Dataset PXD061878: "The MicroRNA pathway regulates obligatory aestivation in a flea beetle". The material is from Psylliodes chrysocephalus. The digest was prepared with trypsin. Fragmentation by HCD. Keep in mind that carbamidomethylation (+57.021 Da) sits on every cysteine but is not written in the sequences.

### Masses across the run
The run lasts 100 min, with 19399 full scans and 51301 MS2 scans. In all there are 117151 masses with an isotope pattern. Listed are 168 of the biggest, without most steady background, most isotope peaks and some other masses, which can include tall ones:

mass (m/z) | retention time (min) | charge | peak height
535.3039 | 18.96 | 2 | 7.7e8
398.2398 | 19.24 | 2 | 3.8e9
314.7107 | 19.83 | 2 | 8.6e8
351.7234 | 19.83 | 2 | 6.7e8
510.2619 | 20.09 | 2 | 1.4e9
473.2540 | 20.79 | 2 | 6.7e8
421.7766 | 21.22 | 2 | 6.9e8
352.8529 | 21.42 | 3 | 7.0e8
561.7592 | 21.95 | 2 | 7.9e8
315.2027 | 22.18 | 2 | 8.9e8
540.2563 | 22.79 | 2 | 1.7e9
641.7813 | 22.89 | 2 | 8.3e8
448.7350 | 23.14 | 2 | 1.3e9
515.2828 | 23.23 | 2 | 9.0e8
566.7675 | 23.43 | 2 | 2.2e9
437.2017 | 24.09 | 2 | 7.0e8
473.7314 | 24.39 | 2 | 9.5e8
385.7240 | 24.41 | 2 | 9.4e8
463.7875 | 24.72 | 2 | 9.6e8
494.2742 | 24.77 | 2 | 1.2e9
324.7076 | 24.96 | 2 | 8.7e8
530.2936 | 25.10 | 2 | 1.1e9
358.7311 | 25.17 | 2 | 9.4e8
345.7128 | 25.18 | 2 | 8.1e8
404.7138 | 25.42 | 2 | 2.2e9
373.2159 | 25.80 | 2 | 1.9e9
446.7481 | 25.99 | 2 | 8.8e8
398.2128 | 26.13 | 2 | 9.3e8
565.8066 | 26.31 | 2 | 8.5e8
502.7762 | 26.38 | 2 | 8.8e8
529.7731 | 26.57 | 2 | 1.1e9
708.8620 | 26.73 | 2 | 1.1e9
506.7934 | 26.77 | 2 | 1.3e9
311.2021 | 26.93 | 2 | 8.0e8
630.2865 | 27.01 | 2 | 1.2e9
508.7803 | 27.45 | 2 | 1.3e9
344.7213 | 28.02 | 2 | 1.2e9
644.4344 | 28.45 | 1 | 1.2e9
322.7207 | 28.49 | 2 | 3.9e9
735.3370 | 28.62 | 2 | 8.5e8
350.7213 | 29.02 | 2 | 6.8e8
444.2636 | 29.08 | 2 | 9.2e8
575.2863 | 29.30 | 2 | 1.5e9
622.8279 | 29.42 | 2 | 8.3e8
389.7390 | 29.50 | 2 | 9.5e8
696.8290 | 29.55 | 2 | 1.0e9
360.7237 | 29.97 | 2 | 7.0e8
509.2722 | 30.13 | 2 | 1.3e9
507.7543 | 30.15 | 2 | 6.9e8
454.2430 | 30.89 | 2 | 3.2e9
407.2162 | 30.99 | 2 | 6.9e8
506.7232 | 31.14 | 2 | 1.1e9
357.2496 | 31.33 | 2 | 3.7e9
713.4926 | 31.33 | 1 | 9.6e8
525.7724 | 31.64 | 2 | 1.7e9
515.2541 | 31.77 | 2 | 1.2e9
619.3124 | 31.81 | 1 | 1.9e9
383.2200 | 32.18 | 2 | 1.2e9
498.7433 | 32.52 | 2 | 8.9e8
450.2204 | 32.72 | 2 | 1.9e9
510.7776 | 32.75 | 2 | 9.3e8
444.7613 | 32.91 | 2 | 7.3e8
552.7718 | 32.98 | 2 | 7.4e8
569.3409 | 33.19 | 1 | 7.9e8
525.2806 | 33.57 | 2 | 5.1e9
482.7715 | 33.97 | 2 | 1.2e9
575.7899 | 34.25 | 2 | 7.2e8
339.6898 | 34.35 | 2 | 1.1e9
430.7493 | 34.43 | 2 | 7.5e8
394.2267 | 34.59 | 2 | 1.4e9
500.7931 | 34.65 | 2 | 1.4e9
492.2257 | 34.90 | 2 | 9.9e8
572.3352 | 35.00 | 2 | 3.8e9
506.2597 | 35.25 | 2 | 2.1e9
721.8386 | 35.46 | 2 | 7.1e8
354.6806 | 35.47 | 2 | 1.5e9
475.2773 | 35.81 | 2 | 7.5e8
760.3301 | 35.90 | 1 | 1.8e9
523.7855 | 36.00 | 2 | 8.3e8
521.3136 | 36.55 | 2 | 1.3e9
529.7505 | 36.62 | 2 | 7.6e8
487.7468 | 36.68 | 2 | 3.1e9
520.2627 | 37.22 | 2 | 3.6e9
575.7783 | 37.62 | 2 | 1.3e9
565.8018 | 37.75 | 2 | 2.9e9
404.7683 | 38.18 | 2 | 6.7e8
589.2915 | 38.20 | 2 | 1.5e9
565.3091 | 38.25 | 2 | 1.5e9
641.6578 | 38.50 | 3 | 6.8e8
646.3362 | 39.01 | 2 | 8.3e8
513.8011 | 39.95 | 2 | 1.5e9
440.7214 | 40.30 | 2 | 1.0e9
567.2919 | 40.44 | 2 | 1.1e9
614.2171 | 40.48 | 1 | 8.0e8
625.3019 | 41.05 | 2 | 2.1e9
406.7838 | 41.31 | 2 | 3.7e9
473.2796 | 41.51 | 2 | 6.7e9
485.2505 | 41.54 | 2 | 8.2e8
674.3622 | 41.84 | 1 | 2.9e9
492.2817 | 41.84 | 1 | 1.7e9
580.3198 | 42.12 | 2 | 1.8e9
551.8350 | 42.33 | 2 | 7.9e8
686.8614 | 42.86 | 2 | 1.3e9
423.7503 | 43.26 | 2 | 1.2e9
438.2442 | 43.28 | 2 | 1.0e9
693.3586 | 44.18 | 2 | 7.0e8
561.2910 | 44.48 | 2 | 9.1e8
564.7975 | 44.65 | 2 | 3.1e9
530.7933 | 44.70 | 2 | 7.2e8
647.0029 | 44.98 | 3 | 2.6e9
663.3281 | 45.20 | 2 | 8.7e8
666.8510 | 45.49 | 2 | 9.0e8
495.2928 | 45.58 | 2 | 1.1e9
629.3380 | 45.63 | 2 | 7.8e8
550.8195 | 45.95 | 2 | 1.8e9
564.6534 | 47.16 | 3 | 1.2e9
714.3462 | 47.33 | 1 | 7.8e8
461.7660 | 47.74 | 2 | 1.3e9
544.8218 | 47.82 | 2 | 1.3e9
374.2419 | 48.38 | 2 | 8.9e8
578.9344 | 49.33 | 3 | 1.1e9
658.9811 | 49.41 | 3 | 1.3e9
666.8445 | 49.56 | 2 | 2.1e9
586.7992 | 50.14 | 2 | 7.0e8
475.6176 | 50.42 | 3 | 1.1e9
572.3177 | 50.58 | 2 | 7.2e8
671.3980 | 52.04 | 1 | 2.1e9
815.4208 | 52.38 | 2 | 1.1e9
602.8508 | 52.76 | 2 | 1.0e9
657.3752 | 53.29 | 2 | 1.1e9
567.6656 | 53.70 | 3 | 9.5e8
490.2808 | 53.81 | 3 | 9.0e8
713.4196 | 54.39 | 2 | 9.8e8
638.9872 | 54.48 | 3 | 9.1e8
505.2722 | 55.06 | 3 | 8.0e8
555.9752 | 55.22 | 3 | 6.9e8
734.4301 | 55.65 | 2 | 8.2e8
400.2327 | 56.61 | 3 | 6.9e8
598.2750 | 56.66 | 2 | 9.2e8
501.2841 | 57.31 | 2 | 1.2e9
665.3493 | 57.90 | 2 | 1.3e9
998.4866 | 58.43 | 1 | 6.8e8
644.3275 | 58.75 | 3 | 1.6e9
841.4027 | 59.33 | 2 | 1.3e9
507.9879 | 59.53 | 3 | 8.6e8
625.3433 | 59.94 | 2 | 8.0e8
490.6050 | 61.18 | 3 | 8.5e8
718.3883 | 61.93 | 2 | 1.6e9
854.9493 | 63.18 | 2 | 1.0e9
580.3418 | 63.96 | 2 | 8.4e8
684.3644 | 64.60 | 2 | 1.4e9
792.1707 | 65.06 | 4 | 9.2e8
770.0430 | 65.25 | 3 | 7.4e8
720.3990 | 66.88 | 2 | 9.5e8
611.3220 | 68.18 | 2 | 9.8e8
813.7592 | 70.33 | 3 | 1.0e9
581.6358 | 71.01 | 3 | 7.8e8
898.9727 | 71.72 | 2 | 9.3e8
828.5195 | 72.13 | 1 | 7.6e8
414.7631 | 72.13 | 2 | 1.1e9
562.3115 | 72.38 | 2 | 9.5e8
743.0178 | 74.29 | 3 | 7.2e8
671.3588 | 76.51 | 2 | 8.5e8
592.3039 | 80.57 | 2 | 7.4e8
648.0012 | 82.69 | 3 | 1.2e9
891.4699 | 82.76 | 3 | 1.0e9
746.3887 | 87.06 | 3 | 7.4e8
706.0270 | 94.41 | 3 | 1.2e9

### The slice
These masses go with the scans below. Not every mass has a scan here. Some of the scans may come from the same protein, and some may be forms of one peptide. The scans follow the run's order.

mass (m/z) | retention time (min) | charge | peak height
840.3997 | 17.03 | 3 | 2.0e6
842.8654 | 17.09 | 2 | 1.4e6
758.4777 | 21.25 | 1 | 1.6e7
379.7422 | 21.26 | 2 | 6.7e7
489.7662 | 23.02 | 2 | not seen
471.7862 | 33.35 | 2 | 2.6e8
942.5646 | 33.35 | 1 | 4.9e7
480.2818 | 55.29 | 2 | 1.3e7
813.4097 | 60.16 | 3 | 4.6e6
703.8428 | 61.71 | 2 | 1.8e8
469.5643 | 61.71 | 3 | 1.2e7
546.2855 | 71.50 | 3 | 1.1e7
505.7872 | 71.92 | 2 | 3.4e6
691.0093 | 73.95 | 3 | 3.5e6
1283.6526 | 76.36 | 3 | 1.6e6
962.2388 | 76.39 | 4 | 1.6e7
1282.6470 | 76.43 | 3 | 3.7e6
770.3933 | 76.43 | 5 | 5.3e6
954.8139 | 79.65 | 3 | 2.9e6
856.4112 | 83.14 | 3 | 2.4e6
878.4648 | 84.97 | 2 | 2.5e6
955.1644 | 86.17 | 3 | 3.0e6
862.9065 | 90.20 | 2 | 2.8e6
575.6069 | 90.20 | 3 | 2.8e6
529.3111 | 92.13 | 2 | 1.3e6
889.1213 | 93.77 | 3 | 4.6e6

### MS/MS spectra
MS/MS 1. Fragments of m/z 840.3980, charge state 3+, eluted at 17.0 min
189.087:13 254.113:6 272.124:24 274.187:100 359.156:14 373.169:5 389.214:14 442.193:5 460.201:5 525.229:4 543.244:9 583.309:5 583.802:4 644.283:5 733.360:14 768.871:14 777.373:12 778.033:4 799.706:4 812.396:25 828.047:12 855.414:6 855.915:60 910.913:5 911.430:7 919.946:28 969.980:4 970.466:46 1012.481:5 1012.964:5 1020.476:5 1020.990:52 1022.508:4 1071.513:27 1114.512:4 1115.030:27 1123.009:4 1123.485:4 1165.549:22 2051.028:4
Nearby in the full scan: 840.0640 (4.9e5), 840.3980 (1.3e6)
Labelled peaks: no ion series assigned
Likeliest peptide: none found

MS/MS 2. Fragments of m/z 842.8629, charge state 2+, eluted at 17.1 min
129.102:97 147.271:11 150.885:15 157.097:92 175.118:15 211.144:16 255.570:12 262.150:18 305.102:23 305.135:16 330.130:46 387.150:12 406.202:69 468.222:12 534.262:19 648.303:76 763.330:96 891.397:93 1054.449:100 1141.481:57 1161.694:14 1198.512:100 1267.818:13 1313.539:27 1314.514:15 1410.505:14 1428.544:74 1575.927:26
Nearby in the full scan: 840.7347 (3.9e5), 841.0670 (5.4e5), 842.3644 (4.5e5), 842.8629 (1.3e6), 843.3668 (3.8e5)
Labelled peaks: y1 = 175.118, y2 = 262.150, y4 = 406.202, y5 = 534.262, y6 = 648.303, y7 = 763.330, y8 = 891.397, y9 = 1054.449, y10 = 1141.481, y11 = 1198.512, y12 = 1313.539, y13 = 1428.544, b2 = 157.097, a2 = 129.102, internal VDD = 330.130, internal VDDG = 387.150
Likeliest peptide: GVVDDGSYQDNQGSSR with an M+1 precursor (firm, 99%)
From: Uncharacterized protein (PSYICH_LOCUS7431, A0A9P0GA88)

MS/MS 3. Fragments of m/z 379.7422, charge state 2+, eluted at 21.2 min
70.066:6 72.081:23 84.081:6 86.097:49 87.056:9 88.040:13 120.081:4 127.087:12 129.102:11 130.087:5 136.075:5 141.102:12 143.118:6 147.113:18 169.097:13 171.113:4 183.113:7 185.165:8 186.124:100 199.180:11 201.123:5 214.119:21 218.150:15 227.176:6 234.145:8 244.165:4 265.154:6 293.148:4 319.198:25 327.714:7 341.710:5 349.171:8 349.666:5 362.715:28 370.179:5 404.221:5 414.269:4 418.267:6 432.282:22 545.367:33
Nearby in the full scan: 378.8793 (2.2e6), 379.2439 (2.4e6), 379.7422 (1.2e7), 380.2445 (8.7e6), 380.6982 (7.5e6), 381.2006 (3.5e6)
Labelled peaks: y1 = 147.113, y2 = 218.150, y3 = 319.198, y4 = 432.282, y5 = 545.367, b2 = 214.119, y1-H2O = 129.102, y1-NH3 = 130.087, y2-NH3 = 201.123, y4-H2O = 414.269, a1 = 87.056, a2 = 186.124, internal LL-CO = 199.180, internal LL = 227.176, Imm-V = 72.081, Imm-K-NH3 = 84.081, Imm-L/I = 86.097
Likeliest peptide: NVLLTAK (good, 95%)
From: GST N-terminal domain-containing protein (PSYICH_LOCUS7967, A0A9P0CZ38)

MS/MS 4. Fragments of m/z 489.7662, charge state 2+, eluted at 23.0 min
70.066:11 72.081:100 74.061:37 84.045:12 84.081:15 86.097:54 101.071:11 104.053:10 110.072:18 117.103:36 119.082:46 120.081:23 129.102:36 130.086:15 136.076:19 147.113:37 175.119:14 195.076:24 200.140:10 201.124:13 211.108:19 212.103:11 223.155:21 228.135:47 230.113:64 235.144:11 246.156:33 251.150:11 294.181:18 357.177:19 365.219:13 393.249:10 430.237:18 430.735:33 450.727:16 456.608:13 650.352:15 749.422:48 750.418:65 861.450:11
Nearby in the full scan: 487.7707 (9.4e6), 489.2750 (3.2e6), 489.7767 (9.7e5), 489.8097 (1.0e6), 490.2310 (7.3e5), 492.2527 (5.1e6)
Labelled peaks: y1 = 147.113, y2 = 294.181, y3 = 393.249, y5 = 650.352, y6 = 749.422, b2 = 230.113, y1-H2O = 129.102, y1-NH3 = 130.086, y7-H2O++ = 430.237, b2-H2O = 212.103, a1 = 74.061, internal QV-CO = 200.140, internal QV = 228.135, internal VQE = 357.177, Imm-V = 72.081, Imm-E-H2O = 84.045, Imm-K-NH3 = 84.081, Imm-Q = 101.071, Imm-F = 120.081
Likeliest peptide: TQVQEVFK (firm, 99%)
From: AP-2 complex subunit alpha (PSYICH_LOCUS4637, A0A9P0CQT6)

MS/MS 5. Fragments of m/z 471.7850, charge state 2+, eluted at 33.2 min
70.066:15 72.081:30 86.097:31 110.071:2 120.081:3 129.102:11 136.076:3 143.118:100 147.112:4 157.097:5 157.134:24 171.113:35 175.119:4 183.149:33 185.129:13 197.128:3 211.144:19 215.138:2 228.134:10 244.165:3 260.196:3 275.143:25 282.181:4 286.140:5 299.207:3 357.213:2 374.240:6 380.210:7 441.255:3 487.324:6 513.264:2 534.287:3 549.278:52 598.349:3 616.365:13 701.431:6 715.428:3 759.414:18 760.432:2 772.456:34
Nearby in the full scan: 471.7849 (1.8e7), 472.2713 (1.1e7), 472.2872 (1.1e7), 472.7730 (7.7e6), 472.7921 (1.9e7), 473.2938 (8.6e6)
Labelled peaks: y1 = 147.112, y2 = 260.196, y3 = 374.240, y4 = 487.324, y4++ = 244.165, y5 = 616.365, y6 = 715.428, y7 = 772.456, b2 = 171.113, b3 = 228.134, y1-H2O = 129.102, y3-NH3 = 357.213, y5-H2O = 598.349, a2 = 143.118, internal VG = 157.097, internal GVE = 286.140, Imm-V = 72.081, Imm-L/I = 86.097
Likeliest peptide: AVGVELNLK (firm, 99%)
From: GST N-terminal domain-containing protein (PSYICH_LOCUS7967, A0A9P0CZ38)

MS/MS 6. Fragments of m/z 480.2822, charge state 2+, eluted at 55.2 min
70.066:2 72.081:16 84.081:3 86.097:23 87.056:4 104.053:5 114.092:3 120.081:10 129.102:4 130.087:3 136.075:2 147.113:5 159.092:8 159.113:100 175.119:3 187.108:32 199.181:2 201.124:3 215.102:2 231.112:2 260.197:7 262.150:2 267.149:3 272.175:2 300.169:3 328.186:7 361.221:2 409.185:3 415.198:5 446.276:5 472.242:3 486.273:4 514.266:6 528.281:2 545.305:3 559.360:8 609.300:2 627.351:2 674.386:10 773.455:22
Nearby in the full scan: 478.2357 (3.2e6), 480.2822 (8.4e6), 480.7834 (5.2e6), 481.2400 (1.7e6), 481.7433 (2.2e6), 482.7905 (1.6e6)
Labelled peaks: y1 = 147.113, y2 = 260.197, y3 = 446.276, y4 = 559.360, y5 = 674.386, y6 = 773.455, b2 = 187.108, y1-H2O = 129.102, y1-NH3 = 130.087, a2 = 159.113, internal VD = 215.102, internal LW-CO = 272.175, internal LW = 300.169, internal VDL = 328.186, internal DLW = 415.198, internal VDLW = 514.266, internal DLWI = 528.281, Imm-V = 72.081, Imm-K-NH3 = 84.081, Imm-L/I = 86.097, Imm-W = 159.092
Likeliest peptide: SVVDLWIK (firm, 99%)
From: Cystathionine beta-synthase (PSYICH_LOCUS10990, A0A9P0D205)

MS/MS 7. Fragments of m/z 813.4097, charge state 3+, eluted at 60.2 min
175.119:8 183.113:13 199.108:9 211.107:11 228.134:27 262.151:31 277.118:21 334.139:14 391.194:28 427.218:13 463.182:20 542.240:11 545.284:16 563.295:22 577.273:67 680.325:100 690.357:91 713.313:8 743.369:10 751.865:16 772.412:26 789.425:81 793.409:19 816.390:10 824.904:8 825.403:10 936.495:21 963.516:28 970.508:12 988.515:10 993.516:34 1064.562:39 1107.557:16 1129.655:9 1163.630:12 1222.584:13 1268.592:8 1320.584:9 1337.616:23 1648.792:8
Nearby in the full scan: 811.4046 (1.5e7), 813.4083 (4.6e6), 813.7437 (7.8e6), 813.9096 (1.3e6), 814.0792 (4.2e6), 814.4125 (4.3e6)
Labelled peaks: y1 = 175.119, y2 = 262.151, y3 = 391.194, y4 = 577.273, y5 = 690.357, y6 = 789.425, y7 = 936.495, y8 = 993.516, y9 = 1107.557, y10 = 1222.584, y11 = 1337.616, y14 = 1648.792, y14++ = 824.904, b2 = 228.134, b9 = 988.515, b14++ = 751.865, b15++ = 825.403, y11-NH3 = 1320.584, b2-NH3 = 211.107, b7-H2O = 772.412, b9-H2O = 970.508, b15-H2O++ = 816.390, internal PT = 199.108, internal PTID = 427.218, internal PQHTV = 563.295
Likeliest peptide: LNPQHTVPTIDDNGFVLWESR (firm, 99%)
From: GST N-terminal domain-containing protein (PSYICH_LOCUS7967, A0A9P0CZ38)

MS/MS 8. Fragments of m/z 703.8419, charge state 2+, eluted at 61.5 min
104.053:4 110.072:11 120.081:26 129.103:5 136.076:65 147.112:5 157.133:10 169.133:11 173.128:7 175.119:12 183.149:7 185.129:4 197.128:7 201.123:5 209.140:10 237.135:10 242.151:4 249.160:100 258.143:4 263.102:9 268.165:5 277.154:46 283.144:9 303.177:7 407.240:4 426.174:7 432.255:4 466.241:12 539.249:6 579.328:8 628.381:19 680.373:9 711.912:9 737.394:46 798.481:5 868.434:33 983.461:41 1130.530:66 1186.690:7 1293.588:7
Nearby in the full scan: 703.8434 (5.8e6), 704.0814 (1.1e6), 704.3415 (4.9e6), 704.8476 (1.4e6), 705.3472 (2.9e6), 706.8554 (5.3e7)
Labelled peaks: y1 = 175.119, y2 = 303.177, y3 = 466.241, y4 = 579.328, y5 = 680.373, y6 = 737.394, y7 = 868.434, y8 = 983.461, y9 = 1130.530, y10 = 1293.588, b2 = 277.154, b4 = 539.249, a2 = 249.160, internal FD = 263.102, Imm-M = 104.053, Imm-F = 120.081, Imm-Y = 136.076
Likeliest peptide: LYFDMGTLYQR (firm, 99%)
From: GST N-terminal domain-containing protein (PSYICH_LOCUS7967, A0A9P0CZ38)

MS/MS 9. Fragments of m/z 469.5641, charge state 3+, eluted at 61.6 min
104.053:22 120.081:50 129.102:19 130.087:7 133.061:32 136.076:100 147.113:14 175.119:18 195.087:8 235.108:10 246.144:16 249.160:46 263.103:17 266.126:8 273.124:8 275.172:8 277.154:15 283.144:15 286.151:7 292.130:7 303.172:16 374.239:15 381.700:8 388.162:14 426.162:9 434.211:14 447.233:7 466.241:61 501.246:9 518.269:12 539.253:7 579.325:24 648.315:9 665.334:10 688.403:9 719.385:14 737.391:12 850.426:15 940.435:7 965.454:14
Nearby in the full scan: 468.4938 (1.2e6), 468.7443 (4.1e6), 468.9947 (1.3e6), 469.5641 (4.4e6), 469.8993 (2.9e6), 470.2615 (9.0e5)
Same neutral mass as scan 8, in a different charge state and at about the same time. The peaks in common include scan 8's b2, b4, y1, y3, y4 and y6.
Labelled peaks: y1 = 175.119, y3 = 466.241, y4 = 579.325, y6 = 737.391, b2 = 277.154, b4 = 539.253, y2-NH3 = 286.151, y6-H2O = 719.385, y7-H2O = 850.426, y8-H2O = 965.454, a2 = 249.160, internal FD-CO = 235.108, internal FD = 263.103, internal YQ = 292.130, Imm-M = 104.053, Imm-F = 120.081, Imm-Y = 136.076
Likeliest peptide: LYFDMGTLYQR (firm, 99%)
From: GST N-terminal domain-containing protein (PSYICH_LOCUS7967, A0A9P0CZ38)

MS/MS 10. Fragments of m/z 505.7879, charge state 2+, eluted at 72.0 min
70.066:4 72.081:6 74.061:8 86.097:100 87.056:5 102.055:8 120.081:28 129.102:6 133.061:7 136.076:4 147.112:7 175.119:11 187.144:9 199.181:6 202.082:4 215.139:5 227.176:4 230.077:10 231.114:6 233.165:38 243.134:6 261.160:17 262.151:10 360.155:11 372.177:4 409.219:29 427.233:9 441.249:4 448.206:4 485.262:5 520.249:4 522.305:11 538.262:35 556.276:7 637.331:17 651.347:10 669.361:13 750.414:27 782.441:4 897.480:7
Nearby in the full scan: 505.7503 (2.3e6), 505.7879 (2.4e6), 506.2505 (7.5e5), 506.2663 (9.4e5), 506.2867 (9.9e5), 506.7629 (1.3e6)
Labelled peaks: y1 = 175.119, y2 = 262.151, y3 = 409.219, y4 = 522.305, y5 = 637.331, y6 = 750.414, y7 = 897.480, b2 = 261.160, a2 = 233.165, Imm-L/I = 86.097, Imm-F = 120.081
Likeliest peptide: LFIDLFSR (firm, 99%)
From: SH3 domain-containing protein (PSYICH_LOCUS1959, A0A9P0G8U4)

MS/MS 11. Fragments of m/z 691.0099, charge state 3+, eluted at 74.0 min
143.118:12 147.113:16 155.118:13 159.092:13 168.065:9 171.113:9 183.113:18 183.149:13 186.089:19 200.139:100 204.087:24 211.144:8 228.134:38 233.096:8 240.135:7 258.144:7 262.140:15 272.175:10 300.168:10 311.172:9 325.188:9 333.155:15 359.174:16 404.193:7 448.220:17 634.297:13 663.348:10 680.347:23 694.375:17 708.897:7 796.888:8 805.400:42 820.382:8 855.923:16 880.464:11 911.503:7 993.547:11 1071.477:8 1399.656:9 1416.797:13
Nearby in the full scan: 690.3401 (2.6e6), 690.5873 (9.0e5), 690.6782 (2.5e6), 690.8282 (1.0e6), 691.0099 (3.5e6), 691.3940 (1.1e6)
Labelled peaks: y1 = 147.113, y2 = 262.140, y3 = 448.220, y4 = 634.297, y5 = 820.382, y7 = 1071.477, y10 = 1399.656, y12++ = 805.400, y13++ = 855.923, b2 = 228.134, b3 = 359.174, y12-NH3++ = 796.888, a2 = 200.139, internal PL-CO = 183.149, internal PL = 211.144, internal MT = 233.096, internal PLN = 325.188, Imm-W = 159.092
Likeliest peptide: NLMTPLNTLNHWWWDK with an M+2 precursor (firm, 99%)
From: Cystathionine beta-synthase (PSYICH_LOCUS10990, A0A9P0D205)

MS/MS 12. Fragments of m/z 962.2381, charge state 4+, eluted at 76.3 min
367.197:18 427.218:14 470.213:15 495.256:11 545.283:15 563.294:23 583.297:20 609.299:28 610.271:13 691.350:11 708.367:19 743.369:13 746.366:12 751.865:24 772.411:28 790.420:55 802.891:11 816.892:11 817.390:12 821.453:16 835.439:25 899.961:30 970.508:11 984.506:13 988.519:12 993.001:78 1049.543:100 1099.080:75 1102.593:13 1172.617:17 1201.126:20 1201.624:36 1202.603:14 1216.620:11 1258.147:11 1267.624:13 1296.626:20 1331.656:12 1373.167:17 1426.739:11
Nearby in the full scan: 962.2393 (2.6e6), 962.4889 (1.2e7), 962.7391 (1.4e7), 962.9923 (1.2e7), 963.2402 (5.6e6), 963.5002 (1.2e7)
Labelled peaks: y3 = 367.197, y4 = 495.256, y5 = 609.299, y6 = 708.367, y7 = 821.453, y8 = 984.506, y12 = 1426.739, y14++ = 835.439, y15++ = 899.961, y16++ = 993.001, y17++ = 1049.543, y18++ = 1099.080, y19++ = 1172.617, y20++ = 1201.126, y21++ = 1258.147, y23++ = 1373.167, b6 = 691.350, b7 = 790.420, b9 = 988.519, b11 = 1216.620, b12 = 1331.656, b14++ = 751.865, b7-H2O = 772.411, b9-H2O = 970.508, b15-NH3++ = 816.892, internal PTID = 427.218, internal PQHTV = 563.294, b15-NH3++ 13C = 817.390, y20++ 13C = 1201.624
Likeliest peptide: LNPQHTVPTIDDNGFVLWESRPIMTYLVNQYGK (firm, 99%)
From: GST N-terminal domain-containing protein (PSYICH_LOCUS7967, A0A9P0CZ38)

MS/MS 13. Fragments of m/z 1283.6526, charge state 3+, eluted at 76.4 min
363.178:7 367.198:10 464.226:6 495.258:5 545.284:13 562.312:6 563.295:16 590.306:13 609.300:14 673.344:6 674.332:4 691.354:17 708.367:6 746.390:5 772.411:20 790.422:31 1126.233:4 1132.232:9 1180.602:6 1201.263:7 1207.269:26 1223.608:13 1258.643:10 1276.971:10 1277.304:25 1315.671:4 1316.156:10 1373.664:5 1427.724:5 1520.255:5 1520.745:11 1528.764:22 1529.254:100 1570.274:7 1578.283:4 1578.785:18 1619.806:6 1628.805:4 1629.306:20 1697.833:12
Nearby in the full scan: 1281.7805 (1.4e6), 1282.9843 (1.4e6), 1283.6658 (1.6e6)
Labelled peaks: y3 = 367.198, y4 = 495.258, y5 = 609.300, y6 = 708.367, y21++ = 1258.643, y23++ = 1373.664, y26++ = 1529.254, y27++ = 1578.785, y28++ = 1629.306, y29++ = 1697.833, y31+++ = 1207.269, b5 = 590.306, b6 = 691.354, b7 = 790.422, b23++ = 1316.156, b27++ = 1570.274, b28++ = 1619.806, y26-H2O++ = 1520.255, y26-NH3++ = 1520.745, b6-H2O = 673.344, b6-NH3 = 674.332, b7-H2O = 772.411, a5 = 562.312, parent-H2O+++ = 1276.971, parent-NH3+++ = 1277.304, internal PQH = 363.178, internal PQHT = 464.226, internal PQHTV = 563.295
Likeliest peptide: LNPQHTVPTIDDN(deam)GFVLWESRPIMTYLVNQYGK with an M+2 precursor (good, 90%)
From: GST N-terminal domain-containing protein (PSYICH_LOCUS7967, A0A9P0CZ38)

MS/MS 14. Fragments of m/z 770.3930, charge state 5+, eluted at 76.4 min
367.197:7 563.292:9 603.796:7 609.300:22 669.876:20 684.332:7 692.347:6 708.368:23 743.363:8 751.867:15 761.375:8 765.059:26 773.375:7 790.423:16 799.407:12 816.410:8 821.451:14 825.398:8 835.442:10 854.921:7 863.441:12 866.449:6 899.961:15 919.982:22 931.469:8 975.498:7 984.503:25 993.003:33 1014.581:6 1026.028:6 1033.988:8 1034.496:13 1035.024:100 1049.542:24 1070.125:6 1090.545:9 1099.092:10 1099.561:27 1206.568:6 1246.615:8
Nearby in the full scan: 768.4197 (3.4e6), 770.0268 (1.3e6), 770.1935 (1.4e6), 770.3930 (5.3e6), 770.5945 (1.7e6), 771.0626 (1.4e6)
Labelled peaks: y3 = 367.197, y5 = 609.300, y6 = 708.368, y7 = 821.451, y14++ = 835.442, y15++ = 899.961, y16++ = 993.003, y17++ = 1049.542, b7 = 790.423, b14++ = 751.867, b15++ = 825.398, b17++ = 931.469, internal PQHTV = 563.292
Likeliest peptide: LNPQHTVPTIDDNGFVLWESRPIMTYLVNQYGK with an M+2 precursor (good, 90%)
From: GST N-terminal domain-containing protein (PSYICH_LOCUS7967, A0A9P0CZ38)

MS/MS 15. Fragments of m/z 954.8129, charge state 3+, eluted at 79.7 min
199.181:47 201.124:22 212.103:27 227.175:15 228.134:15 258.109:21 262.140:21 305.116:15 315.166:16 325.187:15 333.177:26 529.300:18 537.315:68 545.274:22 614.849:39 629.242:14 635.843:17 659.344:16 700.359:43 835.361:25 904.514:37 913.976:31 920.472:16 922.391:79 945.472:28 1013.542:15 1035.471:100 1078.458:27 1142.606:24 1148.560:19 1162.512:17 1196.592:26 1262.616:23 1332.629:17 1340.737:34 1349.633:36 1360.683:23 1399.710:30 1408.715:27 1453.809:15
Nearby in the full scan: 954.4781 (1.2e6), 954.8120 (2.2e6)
Labelled peaks: y2 = 262.140, y3 = 333.177, y7 = 835.361, y8 = 922.391, y9 = 1035.471, y10 = 1148.560, y11 = 1262.616, y12 = 1349.633, b2 = 201.124, b5 = 529.300, b10 = 1142.606, b11++ = 635.843, b12 = 1399.710, b12++ = 700.359, b16++ = 913.976, y3-H2O = 315.166, y12-NH3 = 1332.629, internal IL-CO = 199.181, internal IL = 227.175, internal NL = 228.134, internal EQ = 258.109
Likeliest peptide: SLTNLKENLEQEISNILSNCDLADK with an M+1 precursor (firm, 99%)
From: RING finger protein nhl-1 (PSYICH_LOCUS5131, A0A9P0CT90)

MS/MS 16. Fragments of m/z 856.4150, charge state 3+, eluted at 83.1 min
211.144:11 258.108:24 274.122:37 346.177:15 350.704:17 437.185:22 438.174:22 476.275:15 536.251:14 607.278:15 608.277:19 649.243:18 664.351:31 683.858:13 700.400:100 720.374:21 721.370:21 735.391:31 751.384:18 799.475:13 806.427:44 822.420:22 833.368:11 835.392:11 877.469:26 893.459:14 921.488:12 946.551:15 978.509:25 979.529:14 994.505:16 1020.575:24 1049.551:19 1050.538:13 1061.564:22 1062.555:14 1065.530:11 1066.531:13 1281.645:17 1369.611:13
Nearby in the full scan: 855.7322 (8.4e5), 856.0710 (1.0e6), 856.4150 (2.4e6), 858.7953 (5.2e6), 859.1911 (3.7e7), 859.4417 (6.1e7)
Labelled peaks: y6 = 700.400, y6++ = 350.704, y7 = 799.475, y8 = 946.551, y9 = 1061.564, y11 = 1281.645
Likeliest peptide: TETDFYEVEGIGYDFVPTVLDR with an M+2 precursor (tentative, 60%)
From: Cystathionine beta-synthase (PSYICH_LOCUS10990, A0A9P0D205), if the peptide is right

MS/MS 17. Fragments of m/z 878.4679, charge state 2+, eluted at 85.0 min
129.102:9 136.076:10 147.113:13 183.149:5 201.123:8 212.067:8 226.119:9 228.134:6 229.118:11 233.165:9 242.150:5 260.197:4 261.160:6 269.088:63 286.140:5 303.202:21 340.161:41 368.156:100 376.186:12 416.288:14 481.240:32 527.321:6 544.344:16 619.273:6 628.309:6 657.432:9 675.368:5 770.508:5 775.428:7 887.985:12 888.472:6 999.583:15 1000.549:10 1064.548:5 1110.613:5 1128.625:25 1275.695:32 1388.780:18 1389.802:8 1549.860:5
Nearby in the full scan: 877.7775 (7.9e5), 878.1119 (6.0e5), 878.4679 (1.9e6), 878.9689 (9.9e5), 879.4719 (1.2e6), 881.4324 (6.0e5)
Labelled peaks: y1 = 147.113, y3 = 303.202, y4 = 416.288, y5 = 544.344, y6 = 657.432, y7 = 770.508, y9 = 999.583, y10 = 1128.625, y11 = 1275.695, y12 = 1388.780, b2 = 212.067, b3 = 269.088, b4 = 368.156, b5 = 481.240, b6 = 628.309, y1-H2O = 129.102, y5-NH3 = 527.321, y10-H2O = 1110.613, a4 = 340.161, internal DL-CO = 201.123, internal DL = 229.118, internal LF-CO = 233.165, internal IQ = 242.150, internal LF = 261.160
Likeliest peptide: N(-nh3)NGVLFENDLIQIGVK (speculative, 35%); NN(-nh3)GVLFENDLIQIGVK (speculative, 35%)
Localization is not certain.
From: AP-2 complex subunit alpha (PSYICH_LOCUS4637, A0A9P0CQT6), if the peptide is right

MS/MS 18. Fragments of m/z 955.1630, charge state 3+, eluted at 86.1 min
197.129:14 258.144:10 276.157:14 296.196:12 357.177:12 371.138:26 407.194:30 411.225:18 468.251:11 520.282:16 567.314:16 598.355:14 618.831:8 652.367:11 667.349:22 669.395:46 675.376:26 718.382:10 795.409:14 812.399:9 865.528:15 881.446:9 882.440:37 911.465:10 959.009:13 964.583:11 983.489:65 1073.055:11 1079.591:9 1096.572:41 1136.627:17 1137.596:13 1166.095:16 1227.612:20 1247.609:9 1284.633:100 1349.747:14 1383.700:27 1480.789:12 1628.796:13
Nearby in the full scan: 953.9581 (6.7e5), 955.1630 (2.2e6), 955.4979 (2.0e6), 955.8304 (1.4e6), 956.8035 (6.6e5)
Labelled peaks: y2 = 276.157, y3 = 407.194, y4 = 520.282, y5 = 667.349, y6 = 795.409, y7 = 882.440, y8 = 983.489, y9 = 1096.572, y10 = 1227.612, y11 = 1284.633, y12 = 1383.700, y15 = 1628.796, b6 = 669.395, b9 = 964.583, b11 = 1136.627, b14 = 1349.747, b14++ = 675.376, b15 = 1480.789, y2-H2O = 258.144, b3-NH3 = 296.196, b4-NH3 = 411.225, b6-NH3 = 652.367, internal PV = 197.129, internal LDQ = 357.177, internal PVVDGV = 567.314
Likeliest peptide: AKLDQIPVVDGVGGMVGMLTSQFLMEK (firm, 99%)
From: Cystathionine beta-synthase (PSYICH_LOCUS10990, A0A9P0D205)

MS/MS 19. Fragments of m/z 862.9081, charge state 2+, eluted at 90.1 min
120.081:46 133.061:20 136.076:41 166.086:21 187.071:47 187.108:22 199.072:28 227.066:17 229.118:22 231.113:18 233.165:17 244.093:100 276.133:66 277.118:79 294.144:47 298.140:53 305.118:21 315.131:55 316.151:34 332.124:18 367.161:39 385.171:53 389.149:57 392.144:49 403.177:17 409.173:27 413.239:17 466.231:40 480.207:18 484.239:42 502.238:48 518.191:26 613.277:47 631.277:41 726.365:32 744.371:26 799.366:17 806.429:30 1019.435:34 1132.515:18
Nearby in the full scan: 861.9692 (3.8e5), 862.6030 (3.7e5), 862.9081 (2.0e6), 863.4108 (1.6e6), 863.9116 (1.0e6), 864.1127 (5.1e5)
Labelled peaks: y1 = 166.086, y2 = 294.144, y3 = 409.173, y4 = 480.207, b3 = 316.151, b4 = 403.177, b7 = 744.371, b9 = 1019.435, b10 = 1132.515, y2-H2O = 276.133, y2-NH3 = 277.118, y3-NH3 = 392.144, b2-H2O = 199.072, b3-H2O = 298.140, b4-H2O = 385.171, b5-H2O = 484.239, b6-H2O = 613.277, b7-H2O = 726.365, internal AD = 187.071, internal SV = 187.108, internal VE = 229.118, internal DQ = 244.093, internal ADQ = 315.131, internal LCD = 389.149, internal DLLA = 413.239, internal ELCD = 518.191, Imm-F = 120.081
Likeliest peptide: ESVSVELCDLLADQF (firm, 99%)
From: AP-2 complex subunit alpha (PSYICH_LOCUS4637, A0A9P0CQT6)

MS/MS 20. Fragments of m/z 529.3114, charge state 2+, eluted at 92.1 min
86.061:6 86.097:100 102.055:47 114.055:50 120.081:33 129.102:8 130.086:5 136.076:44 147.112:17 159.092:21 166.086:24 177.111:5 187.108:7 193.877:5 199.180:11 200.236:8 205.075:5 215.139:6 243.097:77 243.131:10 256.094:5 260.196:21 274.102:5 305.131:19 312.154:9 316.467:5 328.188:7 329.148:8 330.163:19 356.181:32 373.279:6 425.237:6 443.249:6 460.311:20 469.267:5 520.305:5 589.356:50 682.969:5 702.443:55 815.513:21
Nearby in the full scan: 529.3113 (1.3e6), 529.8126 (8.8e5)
Labelled peaks: no ion series assigned
Likeliest peptide: no reliable match

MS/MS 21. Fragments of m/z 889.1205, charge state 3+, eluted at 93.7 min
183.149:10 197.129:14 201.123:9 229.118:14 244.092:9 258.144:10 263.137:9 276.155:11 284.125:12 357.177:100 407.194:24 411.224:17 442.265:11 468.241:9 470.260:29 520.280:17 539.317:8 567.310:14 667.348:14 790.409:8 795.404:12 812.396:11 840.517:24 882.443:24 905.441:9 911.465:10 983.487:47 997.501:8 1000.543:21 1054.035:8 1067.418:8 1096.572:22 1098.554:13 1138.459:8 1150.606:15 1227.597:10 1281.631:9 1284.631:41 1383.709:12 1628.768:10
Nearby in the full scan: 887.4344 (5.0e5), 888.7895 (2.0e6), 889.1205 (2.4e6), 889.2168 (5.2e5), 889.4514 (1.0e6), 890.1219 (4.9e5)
Labelled peaks: y2 = 276.155, y3 = 407.194, y4 = 520.280, y5 = 667.348, y6 = 795.404, y7 = 882.443, y8 = 983.487, y9 = 1096.572, y10 = 1227.597, y11 = 1284.631, y12 = 1383.709, y15 = 1628.768, b2 = 229.118, b3 = 357.177, b4 = 470.260, b5 = 567.310, b12 = 1150.606, b13 = 1281.631, y2-H2O = 258.144, a2 = 201.123, a4 = 442.265, a5 = 539.317, internal PV = 197.129, internal DQ = 244.092, internal PVVD = 411.224, internal PVVDG = 468.241
Likeliest peptide: LDQIPVVDGVGGMVGMLTSQFLMEK with an M+1 precursor (firm, 99%)
From: Cystathionine beta-synthase (PSYICH_LOCUS10990, A0A9P0D205)

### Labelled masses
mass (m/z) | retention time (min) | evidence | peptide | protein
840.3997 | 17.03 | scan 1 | unlabelled | -
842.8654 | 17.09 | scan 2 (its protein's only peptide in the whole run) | GVVDDGSYQDNQGSSR with an M+1 precursor | Uncharacterized protein (A0A9P0GA88) (rests on one peptide)
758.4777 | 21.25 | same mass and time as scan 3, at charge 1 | NVLLTAK | GST N-terminal domain-containing protein (A0A9P0CZ38)
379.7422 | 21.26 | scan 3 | NVLLTAK | GST N-terminal domain-containing protein (A0A9P0CZ38)
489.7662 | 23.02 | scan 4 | TQVQEVFK | AP-2 complex subunit alpha (A0A9P0CQT6)
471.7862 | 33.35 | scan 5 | AVGVELNLK | GST N-terminal domain-containing protein (A0A9P0CZ38)
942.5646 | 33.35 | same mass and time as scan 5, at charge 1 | AVGVELNLK | GST N-terminal domain-containing protein (A0A9P0CZ38)
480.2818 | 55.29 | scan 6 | SVVDLWIK | Cystathionine beta-synthase (A0A9P0D205)
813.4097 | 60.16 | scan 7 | LNPQHTVPTIDDNGFVLWESR | GST N-terminal domain-containing protein (A0A9P0CZ38)
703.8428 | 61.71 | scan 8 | LYFDMGTLYQR | GST N-terminal domain-containing protein (A0A9P0CZ38)
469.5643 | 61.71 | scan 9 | LYFDMGTLYQR | GST N-terminal domain-containing protein (A0A9P0CZ38)
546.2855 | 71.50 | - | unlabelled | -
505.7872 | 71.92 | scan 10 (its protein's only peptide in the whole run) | LFIDLFSR | SH3 domain-containing protein (A0A9P0G8U4) (rests on one peptide)
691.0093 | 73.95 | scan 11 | NLMTPLNTLNHWWWDK with an M+2 precursor | Cystathionine beta-synthase (A0A9P0D205)
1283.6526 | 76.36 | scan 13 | LNPQHTVPTIDDN(deam)GFVLWESRPIMTYLVNQYGK with an M+2 precursor | GST N-terminal domain-containing protein (A0A9P0CZ38)
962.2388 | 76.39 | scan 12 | LNPQHTVPTIDDNGFVLWESRPIMTYLVNQYGK | GST N-terminal domain-containing protein (A0A9P0CZ38)
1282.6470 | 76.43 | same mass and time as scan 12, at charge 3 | LNPQHTVPTIDDNGFVLWESRPIMTYLVNQYGK | GST N-terminal domain-containing protein (A0A9P0CZ38)
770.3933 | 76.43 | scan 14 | LNPQHTVPTIDDNGFVLWESRPIMTYLVNQYGK with an M+2 precursor | GST N-terminal domain-containing protein (A0A9P0CZ38)
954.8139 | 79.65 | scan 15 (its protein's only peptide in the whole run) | SLTNLKENLEQEISNILSNCDLADK with an M+1 precursor | RING finger protein nhl-1 (A0A9P0CT90) (rests on one peptide)
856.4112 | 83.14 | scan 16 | TETDFYEVEGIGYDFVPTVLDR with an M+2 precursor (uncertain) | Cystathionine beta-synthase (A0A9P0D205), if the peptide is right
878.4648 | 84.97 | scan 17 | N(-nh3)NGVLFENDLIQIGVK (only a guess) | AP-2 complex subunit alpha (A0A9P0CQT6), if the peptide is right
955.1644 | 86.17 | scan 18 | AKLDQIPVVDGVGGMVGMLTSQFLMEK | Cystathionine beta-synthase (A0A9P0D205)
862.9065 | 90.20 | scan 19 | ESVSVELCDLLADQF | AP-2 complex subunit alpha (A0A9P0CQT6)
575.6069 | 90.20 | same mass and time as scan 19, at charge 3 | ESVSVELCDLLADQF | AP-2 complex subunit alpha (A0A9P0CQT6)
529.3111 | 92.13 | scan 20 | unlabelled | -
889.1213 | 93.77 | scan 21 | LDQIPVVDGVGGMVGMLTSQFLMEK with an M+1 precursor | Cystathionine beta-synthase (A0A9P0D205)

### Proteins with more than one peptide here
- Scans 3, 5, 7, 8, 9, 12, 13 and 14: 5 peptides of GST N-terminal domain-containing protein (PSYICH_LOCUS7967, A0A9P0CZ38). These scans cover residues 17-32, 49-81 and 100-110 of its 156 residues.
- Scans 4 and 19: 2 peptides of AP-2 complex subunit alpha (PSYICH_LOCUS4637, A0A9P0CQT6). These scans cover residues 557-564 and 951-965 of its 965 residues. Scan 17 may belong here too.
- Scans 6, 11, 18 and 21: 4 peptides of Cystathionine beta-synthase (PSYICH_LOCUS10990, A0A9P0D205). These scans cover residues 309-316, 386-401 and 430-456 of its 527 residues. Scan 16 may belong here too.